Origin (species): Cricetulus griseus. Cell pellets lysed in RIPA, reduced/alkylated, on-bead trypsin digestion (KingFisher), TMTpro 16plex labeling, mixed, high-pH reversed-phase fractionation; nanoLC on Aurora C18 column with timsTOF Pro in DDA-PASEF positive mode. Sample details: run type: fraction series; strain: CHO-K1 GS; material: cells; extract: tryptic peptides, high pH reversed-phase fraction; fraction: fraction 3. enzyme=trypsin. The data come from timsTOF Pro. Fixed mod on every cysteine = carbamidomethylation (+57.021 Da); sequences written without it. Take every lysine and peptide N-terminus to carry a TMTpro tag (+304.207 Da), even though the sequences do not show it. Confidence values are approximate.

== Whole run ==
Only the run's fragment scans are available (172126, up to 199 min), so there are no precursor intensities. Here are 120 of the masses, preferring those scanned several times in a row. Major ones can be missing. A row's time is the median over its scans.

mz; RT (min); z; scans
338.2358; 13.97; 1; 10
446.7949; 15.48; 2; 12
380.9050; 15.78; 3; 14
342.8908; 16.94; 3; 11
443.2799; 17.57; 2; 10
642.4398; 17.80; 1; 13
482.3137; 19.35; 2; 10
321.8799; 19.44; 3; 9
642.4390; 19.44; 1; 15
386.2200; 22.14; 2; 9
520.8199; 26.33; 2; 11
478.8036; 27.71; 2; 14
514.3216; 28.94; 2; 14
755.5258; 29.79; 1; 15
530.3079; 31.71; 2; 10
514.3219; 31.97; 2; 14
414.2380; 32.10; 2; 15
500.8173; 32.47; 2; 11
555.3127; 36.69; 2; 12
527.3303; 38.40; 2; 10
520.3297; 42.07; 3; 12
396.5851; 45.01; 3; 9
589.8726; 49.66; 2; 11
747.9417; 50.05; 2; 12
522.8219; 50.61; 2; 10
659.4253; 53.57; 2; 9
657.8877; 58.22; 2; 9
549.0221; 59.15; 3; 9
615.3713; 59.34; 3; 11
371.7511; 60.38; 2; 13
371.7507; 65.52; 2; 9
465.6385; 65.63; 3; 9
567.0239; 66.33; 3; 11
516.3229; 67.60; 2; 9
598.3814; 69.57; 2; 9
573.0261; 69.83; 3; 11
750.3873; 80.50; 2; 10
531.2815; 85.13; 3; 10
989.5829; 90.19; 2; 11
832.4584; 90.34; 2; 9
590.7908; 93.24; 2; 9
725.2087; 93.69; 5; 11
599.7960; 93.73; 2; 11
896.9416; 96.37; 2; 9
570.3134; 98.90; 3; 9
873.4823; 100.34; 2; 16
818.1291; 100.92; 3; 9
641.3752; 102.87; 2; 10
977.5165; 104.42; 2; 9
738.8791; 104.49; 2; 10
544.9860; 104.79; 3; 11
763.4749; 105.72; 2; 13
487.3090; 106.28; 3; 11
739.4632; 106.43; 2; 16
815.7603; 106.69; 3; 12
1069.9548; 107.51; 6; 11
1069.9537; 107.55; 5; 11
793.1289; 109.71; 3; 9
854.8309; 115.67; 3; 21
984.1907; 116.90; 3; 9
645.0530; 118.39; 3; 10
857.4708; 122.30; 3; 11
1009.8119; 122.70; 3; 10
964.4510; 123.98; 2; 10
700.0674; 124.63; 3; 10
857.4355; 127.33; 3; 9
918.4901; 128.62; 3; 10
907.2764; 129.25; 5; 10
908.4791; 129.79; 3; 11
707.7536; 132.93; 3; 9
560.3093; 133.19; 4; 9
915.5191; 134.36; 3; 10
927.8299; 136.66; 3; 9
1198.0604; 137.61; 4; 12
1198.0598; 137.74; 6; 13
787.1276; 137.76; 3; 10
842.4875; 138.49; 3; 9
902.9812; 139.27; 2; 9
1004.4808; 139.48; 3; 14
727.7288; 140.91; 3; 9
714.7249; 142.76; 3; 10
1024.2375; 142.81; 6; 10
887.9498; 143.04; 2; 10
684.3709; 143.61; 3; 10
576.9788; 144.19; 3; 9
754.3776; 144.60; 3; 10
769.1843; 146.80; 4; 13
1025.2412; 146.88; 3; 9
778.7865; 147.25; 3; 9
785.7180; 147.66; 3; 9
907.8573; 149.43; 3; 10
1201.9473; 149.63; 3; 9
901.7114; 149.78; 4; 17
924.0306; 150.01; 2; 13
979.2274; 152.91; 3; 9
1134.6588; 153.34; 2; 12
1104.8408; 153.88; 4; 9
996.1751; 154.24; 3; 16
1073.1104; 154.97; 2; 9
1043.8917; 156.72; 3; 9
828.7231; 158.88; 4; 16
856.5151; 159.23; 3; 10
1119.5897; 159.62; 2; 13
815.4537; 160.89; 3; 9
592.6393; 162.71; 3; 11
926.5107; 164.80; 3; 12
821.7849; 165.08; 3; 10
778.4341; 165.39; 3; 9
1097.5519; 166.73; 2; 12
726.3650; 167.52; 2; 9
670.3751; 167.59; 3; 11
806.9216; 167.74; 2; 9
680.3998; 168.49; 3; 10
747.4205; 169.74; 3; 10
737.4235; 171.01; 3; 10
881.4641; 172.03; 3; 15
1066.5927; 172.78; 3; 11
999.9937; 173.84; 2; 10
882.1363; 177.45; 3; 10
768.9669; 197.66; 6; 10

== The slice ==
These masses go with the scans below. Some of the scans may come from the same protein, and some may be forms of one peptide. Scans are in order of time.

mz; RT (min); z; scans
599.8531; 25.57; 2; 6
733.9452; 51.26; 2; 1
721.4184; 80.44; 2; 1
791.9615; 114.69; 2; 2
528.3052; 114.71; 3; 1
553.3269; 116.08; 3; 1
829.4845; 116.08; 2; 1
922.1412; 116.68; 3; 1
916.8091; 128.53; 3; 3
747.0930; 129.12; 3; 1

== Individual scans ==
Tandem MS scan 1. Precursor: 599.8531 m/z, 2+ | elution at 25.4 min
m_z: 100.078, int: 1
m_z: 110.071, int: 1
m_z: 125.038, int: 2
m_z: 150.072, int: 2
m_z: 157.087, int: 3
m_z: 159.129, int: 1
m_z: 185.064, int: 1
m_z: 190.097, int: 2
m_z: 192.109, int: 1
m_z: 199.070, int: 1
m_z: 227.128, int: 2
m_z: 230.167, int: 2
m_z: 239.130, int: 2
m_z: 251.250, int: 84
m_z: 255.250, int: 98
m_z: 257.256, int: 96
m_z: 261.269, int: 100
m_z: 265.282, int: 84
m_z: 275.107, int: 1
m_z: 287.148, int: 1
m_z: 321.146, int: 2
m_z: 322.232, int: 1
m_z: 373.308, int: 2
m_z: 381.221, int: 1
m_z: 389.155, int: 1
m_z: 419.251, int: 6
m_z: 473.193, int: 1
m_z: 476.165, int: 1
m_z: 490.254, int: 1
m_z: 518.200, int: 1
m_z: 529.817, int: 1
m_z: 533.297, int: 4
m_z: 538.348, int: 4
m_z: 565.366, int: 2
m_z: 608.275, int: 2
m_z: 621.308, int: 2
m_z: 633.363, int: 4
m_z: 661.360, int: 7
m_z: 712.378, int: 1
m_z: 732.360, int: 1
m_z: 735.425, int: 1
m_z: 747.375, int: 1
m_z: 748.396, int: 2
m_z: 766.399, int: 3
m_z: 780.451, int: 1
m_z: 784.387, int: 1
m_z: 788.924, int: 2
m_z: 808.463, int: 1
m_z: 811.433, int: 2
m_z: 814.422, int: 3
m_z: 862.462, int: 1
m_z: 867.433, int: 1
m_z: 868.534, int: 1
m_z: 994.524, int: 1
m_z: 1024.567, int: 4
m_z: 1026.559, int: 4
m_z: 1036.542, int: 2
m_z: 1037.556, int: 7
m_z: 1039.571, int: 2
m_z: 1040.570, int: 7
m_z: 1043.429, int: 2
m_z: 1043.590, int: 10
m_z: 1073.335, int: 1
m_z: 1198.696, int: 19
Labelled peaks: y2 538.35, y5 780.45, b2 419.25, b3 533.30, b5 661.36, b6 748.40, a5 633.36, p 1198.70
Best candidate: GGNGASK
Estimated probability: 0.90

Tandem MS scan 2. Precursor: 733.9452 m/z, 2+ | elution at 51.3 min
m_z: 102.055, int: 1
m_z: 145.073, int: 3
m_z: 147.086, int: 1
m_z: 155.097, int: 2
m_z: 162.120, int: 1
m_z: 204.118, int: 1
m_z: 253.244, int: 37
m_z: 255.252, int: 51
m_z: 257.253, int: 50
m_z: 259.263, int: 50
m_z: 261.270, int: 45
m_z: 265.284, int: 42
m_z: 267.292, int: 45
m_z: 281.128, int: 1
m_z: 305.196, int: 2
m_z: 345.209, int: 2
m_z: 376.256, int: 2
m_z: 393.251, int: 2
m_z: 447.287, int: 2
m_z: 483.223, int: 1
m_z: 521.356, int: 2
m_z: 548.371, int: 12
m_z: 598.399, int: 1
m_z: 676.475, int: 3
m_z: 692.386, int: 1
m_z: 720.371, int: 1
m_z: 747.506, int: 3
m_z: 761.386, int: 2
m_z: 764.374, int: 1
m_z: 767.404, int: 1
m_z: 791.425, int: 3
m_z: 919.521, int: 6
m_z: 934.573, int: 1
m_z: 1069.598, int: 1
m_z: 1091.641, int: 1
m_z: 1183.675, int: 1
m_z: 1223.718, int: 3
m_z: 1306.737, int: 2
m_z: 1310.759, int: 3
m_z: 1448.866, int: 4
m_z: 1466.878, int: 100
Labelled peaks: y2 548.37, y9 1091.64, b1 376.26, b5 692.39, b8 919.52, p 1466.88
Best candidate: AGSATGAVPK
Estimated probability: 0.90

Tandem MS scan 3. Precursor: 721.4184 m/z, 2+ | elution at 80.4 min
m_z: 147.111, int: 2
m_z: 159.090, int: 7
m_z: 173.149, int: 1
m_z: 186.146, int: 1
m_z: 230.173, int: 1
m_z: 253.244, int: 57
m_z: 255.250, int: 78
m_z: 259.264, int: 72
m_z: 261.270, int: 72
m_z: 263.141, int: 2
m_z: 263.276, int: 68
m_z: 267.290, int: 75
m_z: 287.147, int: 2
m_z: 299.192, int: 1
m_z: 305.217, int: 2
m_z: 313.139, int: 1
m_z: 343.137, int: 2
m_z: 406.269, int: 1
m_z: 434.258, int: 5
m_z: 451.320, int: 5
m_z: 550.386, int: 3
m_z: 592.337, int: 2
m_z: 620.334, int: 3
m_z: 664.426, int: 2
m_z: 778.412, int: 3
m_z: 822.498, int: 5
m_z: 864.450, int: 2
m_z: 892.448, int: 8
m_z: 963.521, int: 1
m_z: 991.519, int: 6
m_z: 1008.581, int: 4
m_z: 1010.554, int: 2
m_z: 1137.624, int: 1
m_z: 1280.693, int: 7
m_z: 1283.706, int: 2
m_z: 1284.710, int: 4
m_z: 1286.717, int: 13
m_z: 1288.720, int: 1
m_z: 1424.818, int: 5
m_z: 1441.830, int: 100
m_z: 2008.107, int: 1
Labelled peaks: y1 451.32, y2 550.39, y3 664.43, y5 822.50, y6 1008.58, b1 434.26, b2 620.33, b4 778.41, b5 892.45, b6 991.52, a1 406.27, a2 592.34, a5 864.45, a6 963.52, p 1441.83, immonium W 159.09, intact tag 305.22
Best candidate: EWTGNVK
Estimated probability: 0.90

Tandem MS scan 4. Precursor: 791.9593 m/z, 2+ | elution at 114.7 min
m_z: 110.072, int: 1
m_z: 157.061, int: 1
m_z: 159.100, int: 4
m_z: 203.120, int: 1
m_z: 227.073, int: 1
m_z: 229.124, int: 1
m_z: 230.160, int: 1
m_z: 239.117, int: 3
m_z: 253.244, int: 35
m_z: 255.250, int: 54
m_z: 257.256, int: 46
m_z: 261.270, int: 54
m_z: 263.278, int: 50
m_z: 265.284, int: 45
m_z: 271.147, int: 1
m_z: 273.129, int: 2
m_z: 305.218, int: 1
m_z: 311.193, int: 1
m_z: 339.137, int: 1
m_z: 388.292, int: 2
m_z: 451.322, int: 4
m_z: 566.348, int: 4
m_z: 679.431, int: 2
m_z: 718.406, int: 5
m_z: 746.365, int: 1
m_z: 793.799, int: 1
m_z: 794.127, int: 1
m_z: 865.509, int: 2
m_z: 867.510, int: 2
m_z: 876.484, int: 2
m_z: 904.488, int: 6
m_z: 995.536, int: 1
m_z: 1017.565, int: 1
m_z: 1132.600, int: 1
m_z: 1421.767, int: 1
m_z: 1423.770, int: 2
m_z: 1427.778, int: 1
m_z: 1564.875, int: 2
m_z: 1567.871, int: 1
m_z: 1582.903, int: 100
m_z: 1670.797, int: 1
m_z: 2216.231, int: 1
Labelled peaks: y1 451.32, y2 566.35, y3 679.43, y4 865.51, b4 718.41, b5 904.49, b6 1017.57, b7 1132.60, p 1582.90
Best candidate: GNLEWLDK
Estimated probability: 0.90

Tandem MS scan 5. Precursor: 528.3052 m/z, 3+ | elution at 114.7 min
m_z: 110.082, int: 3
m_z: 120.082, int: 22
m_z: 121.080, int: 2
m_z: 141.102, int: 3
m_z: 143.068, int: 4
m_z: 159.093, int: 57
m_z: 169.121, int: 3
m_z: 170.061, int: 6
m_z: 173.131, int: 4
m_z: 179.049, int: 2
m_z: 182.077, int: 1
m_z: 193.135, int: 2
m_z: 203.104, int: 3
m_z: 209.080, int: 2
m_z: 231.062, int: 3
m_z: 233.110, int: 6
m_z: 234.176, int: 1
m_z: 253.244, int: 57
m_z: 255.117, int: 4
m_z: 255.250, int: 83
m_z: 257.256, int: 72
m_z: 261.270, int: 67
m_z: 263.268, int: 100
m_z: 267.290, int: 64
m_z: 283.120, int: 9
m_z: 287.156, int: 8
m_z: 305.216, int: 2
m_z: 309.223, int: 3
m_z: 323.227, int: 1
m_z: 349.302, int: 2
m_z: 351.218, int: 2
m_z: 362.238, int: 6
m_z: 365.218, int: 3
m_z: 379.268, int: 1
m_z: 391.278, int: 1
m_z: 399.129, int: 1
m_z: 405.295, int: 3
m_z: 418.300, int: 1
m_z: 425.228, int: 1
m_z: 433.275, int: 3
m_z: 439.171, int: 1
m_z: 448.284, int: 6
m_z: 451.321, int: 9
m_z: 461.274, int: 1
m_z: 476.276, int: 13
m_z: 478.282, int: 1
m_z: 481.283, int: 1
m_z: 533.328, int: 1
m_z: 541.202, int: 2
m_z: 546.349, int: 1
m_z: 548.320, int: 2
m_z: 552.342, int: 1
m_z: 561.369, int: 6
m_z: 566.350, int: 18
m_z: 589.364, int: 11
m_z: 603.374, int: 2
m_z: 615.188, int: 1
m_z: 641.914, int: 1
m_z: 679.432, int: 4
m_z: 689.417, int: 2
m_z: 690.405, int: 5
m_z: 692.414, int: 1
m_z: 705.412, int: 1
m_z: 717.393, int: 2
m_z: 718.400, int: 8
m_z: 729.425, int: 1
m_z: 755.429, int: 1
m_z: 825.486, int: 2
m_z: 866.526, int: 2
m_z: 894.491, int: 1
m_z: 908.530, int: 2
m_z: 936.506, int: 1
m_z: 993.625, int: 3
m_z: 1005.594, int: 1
Same neutral mass as scan 4, in a different charge state and at about the same time. The peaks in common include that scan's b4, y1, y2 and y3.
Labelled peaks: y1 451.32, y2 566.35, y3 679.43, b1 362.24, b2 476.28, b3 589.36, b4 718.40, a2 448.28, a3 561.37, immonium W 159.09, intact tag 305.22
Best candidate: GNLEWLDK
Estimated probability: 0.99

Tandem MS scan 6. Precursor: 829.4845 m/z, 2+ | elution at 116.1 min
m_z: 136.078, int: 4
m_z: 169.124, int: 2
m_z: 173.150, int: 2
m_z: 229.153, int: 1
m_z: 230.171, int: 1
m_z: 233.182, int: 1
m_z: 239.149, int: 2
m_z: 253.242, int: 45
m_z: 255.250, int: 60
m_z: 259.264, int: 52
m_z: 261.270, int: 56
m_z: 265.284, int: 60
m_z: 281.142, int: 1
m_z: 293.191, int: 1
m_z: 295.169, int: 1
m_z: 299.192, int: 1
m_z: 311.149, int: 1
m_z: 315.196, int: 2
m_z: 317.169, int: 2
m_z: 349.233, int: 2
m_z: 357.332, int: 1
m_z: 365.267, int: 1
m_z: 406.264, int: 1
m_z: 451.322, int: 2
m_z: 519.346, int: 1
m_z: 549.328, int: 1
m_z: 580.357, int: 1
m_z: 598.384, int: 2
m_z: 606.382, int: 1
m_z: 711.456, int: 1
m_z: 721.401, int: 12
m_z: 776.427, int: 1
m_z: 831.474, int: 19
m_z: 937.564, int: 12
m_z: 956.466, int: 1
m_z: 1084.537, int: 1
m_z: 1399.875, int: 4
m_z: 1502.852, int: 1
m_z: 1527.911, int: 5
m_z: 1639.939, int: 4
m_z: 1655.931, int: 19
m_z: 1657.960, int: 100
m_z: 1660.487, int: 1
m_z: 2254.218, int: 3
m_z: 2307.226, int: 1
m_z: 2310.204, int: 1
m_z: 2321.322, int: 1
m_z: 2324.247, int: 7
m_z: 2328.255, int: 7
Labelled peaks: y1 451.32, y2 598.38, y5 937.56, b1 406.26, b2 519.35, b3 606.38, b4 721.40, p 1657.96
Best candidate: TLSDPELFK
Estimated probability: 0.60

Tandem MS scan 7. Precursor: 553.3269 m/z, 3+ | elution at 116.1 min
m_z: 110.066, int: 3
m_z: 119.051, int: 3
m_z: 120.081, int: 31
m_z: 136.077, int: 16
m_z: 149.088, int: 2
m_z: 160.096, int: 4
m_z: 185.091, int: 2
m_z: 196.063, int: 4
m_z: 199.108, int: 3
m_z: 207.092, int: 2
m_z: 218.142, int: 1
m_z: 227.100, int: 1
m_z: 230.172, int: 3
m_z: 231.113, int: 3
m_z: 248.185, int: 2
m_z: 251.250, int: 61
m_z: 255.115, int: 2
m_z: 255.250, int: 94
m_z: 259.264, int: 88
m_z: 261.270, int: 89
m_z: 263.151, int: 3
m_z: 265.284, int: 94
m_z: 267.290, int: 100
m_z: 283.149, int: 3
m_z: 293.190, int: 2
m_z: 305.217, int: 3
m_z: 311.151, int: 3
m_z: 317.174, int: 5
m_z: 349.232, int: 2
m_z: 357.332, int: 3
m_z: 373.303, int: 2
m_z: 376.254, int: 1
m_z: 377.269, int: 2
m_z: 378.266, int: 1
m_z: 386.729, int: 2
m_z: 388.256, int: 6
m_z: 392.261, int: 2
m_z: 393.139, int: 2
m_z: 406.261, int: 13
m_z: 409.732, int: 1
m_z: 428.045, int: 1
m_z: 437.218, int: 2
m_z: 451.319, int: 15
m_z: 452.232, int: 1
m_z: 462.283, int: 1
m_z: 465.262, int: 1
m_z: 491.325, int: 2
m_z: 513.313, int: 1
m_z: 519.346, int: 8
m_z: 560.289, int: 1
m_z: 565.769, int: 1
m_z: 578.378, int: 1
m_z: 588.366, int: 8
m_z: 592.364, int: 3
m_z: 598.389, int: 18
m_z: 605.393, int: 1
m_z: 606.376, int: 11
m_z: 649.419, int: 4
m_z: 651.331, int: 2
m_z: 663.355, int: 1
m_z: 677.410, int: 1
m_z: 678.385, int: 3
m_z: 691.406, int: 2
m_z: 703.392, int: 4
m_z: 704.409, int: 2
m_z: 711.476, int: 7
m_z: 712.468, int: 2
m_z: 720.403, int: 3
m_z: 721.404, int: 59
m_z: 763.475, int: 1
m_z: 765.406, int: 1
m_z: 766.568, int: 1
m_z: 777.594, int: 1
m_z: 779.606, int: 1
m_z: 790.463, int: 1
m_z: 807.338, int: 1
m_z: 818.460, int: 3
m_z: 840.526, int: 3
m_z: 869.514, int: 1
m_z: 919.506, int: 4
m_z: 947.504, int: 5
Labelled peaks: y1 451.32, y2 598.39, y3 711.48, y4 840.53, b1 406.26, b2 519.35, b3 606.38, b4 721.40, b5 818.46, b6 947.50, b3-18 588.37, b4-18 703.39, a1 378.27, a3 578.38, a5 790.46, a6 919.51, immonium F 120.08, intact tag 305.22
Best candidate: TLSDPELFK
Estimated probability: 0.99

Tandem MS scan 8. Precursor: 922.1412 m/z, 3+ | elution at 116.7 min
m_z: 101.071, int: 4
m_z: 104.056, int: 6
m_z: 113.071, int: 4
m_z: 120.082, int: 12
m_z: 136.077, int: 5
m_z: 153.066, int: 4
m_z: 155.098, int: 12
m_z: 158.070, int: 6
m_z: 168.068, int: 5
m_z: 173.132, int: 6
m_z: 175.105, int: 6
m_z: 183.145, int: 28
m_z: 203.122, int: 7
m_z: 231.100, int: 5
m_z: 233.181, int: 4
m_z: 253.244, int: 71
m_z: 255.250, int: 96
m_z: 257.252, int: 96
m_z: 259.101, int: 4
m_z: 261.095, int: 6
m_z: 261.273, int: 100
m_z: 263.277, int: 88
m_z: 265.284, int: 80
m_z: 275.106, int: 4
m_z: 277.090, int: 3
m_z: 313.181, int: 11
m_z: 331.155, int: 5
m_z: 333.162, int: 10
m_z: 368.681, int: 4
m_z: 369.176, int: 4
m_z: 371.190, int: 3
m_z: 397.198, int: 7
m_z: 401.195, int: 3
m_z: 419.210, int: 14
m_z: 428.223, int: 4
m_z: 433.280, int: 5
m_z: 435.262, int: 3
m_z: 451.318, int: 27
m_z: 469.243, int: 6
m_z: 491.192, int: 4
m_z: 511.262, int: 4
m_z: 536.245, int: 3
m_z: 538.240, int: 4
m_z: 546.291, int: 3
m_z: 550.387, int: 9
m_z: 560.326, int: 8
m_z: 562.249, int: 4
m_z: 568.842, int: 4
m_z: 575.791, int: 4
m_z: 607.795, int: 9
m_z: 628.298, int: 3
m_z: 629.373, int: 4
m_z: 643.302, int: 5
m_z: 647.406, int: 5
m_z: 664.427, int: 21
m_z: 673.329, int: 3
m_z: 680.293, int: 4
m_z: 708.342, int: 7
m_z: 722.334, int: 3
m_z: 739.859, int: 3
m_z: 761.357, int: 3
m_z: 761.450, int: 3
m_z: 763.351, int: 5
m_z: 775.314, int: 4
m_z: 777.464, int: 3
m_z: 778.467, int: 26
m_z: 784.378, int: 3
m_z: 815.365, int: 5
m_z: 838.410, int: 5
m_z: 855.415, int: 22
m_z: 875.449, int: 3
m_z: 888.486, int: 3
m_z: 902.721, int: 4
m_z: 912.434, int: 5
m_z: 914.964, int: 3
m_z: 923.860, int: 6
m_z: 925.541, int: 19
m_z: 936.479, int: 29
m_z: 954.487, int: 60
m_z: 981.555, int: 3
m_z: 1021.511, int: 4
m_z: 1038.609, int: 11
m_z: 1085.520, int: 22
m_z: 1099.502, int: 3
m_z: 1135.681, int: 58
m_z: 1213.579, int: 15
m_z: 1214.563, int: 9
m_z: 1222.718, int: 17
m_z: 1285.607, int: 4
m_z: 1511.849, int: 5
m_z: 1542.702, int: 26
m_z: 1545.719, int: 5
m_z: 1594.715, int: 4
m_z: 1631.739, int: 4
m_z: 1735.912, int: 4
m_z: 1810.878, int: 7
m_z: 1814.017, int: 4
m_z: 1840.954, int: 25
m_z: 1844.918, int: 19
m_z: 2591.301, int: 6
Labelled peaks: y1 451.32, y2 550.39, y3 664.43, y4 778.47, y5 925.54, y6 1038.61, y7 1135.68, y8 1222.72, b5 855.42, b6 954.49, b7 1085.52, b8 1214.56, b9 1285.61, b11 1542.70, y3-17 647.41, y4-17 761.45, b6-18 936.48, immonium Q 101.07, immonium F 120.08
Best candidate: QSSM(ox)TVMEAQESPLFNNVK
Estimated probability: 0.99

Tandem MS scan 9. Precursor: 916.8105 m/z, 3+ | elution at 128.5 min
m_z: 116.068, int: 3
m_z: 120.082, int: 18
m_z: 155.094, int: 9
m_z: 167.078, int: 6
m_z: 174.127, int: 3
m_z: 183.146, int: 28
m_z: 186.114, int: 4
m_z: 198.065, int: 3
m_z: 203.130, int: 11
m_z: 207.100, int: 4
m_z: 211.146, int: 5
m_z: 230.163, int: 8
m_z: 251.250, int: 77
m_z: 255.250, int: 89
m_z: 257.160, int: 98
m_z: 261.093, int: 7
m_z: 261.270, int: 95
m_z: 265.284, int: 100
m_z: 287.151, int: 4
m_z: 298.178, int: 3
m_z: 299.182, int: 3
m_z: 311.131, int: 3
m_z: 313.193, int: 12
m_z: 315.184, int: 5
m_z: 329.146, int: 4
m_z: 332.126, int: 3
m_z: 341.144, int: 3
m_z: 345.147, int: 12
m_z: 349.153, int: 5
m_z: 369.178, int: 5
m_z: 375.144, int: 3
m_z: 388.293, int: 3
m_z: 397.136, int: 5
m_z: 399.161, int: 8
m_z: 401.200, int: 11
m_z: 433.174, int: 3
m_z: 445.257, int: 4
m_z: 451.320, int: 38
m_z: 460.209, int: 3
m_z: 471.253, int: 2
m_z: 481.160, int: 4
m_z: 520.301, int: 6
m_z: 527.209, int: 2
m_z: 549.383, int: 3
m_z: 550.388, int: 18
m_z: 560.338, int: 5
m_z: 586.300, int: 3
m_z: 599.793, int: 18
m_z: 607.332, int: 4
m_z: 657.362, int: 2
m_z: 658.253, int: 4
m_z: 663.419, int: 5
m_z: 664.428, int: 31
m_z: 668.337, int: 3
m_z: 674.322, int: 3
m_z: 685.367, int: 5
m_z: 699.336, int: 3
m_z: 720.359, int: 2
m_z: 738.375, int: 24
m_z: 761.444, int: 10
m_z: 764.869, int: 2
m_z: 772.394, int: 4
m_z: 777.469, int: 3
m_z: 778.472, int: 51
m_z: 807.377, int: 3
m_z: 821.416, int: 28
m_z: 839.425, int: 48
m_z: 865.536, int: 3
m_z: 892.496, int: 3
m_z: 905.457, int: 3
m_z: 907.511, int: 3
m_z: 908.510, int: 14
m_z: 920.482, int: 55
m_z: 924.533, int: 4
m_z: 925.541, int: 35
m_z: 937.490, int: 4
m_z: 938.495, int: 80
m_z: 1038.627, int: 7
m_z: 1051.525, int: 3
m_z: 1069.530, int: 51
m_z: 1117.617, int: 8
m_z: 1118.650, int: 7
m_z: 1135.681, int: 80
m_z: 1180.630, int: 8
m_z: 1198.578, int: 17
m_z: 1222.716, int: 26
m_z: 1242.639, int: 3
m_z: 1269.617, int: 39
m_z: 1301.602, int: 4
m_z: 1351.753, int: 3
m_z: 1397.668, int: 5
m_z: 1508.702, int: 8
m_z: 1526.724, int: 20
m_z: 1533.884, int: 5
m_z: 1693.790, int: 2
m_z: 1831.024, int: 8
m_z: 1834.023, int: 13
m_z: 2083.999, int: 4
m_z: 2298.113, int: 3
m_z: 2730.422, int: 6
Compared with scan 8, the neutral mass is about 15.99 Da lighter. Recurring here: scan 8's y1, y2, y3, y4, y5, y6, y7 and y8. Shifted by that mass: that scan's b5 to 839.43, b6 to 938.50, b7 to 1069.53, b8 to 1198.58, b9 to 1269.62.
Labelled peaks: y1 451.32, y2 550.39, y3 664.43, y4 778.47, y5 925.54, y6 1038.63, y7 1135.68, y8 1222.72, y9 1351.75, b2 520.30, b3 607.33, b4 738.38, b5 839.43, b6 938.50, b7 1069.53, b8 1198.58, b9 1269.62, b10 1397.67, b11 1526.72, b18 2298.11, y4-17 761.44, y5-17 908.51, y7-17 1118.65, b4-18 720.36, b5-18 821.42, b6-18 920.48, b7-18 1051.53, b11-18 1508.70, b13-17 1693.79, PL internal 211.15, SPL internal 298.18, EAQ internal 329.15, MEA internal 332.13, PLFNN internal 586.30, PLFNNV internal 685.37, immonium F 120.08
Best candidate: QSSMTVMEAQESPLFNNVK
Estimated probability: 0.99

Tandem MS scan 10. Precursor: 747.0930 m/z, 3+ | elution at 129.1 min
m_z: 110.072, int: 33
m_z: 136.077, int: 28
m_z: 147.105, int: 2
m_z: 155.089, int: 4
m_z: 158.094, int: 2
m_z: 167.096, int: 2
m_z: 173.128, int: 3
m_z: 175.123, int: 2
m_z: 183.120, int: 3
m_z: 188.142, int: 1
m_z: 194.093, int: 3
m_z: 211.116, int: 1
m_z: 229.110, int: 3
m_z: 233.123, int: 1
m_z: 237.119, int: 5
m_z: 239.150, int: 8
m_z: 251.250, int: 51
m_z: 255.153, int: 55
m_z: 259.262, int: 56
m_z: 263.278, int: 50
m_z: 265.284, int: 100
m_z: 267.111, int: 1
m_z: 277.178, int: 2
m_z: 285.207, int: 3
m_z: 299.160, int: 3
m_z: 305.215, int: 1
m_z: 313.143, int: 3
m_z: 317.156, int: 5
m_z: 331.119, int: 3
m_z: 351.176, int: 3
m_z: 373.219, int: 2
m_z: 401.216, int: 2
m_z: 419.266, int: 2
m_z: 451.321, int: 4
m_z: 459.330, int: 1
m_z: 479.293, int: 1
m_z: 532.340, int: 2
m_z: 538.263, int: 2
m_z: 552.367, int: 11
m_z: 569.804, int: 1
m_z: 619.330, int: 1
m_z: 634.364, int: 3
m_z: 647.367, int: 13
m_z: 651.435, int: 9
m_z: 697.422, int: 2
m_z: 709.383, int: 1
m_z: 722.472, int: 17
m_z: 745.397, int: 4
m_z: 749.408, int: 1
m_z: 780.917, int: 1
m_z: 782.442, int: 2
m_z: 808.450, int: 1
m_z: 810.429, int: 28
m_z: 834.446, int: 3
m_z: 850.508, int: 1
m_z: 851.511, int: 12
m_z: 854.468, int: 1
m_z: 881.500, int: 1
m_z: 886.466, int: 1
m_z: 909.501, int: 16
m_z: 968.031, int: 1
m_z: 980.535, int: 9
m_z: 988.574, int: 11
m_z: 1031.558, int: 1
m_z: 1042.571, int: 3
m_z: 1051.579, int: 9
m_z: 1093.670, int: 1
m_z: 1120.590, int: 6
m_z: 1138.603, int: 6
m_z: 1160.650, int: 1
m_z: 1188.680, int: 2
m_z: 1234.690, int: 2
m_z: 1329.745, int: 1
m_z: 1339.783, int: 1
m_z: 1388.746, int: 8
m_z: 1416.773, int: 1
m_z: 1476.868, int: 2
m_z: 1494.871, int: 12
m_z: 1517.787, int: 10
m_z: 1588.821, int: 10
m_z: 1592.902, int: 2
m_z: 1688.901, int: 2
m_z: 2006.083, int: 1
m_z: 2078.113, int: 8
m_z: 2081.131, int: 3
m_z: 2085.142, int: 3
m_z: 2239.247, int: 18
Labelled peaks: y1 451.32, y2 552.37, y3 651.44, y4 722.47, y5 851.51, y6 988.57, y8 1188.68, y12 1592.90, y13^2+ 854.47, b2 532.34, b3 647.37, b4 810.43, b5 909.50, b6 980.54, b7 1051.58, b8 1138.60, b10 1388.75, b11 1517.79, b12 1588.82, b8-18 1120.59, b14-17^2+ 886.47, a5 881.50, p 2239.25, immonium H 110.07, immonium Y 136.08, intact tag 305.22
Best candidate: NLDYVAASIHEAVTK
Estimated probability: 0.99

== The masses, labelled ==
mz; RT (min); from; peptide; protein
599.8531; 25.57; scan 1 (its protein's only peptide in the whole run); GGNGASK; Uncharacterized protein (G3HPI9) (rests on one peptide)
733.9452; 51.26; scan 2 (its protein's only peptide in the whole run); AGSATGAVPK; Armcx2 (rests on one peptide)
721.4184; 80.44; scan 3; EWTGNVK; Got1
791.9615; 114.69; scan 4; GNLEWLDK; Vps25
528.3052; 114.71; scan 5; GNLEWLDK; Vps25
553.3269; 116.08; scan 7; TLSDPELFK; Got1
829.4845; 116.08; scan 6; TLSDPELFK (uncertain); Got1, if the peptide is right
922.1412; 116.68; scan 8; QSSM(ox)TVMEAQESPLFNNVK; Vps25
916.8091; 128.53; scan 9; QSSMTVMEAQESPLFNNVK; Vps25
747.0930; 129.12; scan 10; NLDYVAASIHEAVTK; Got1

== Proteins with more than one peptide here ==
- Scans 3, 7 and 10: 3 peptides of Aspartate aminotransferase (Got1, G3GZZ0). These scans cover residues 310-325 and 397-411 of its 413 residues. Scan 6 may belong here too.
- Scans 4, 5, 8 and 9: 2 peptides of Vacuolar protein-sorting-associated protein 25 (Vps25, A0A3L7HA28). These scans cover residues 65-83 and 104-111 of its 195 residues.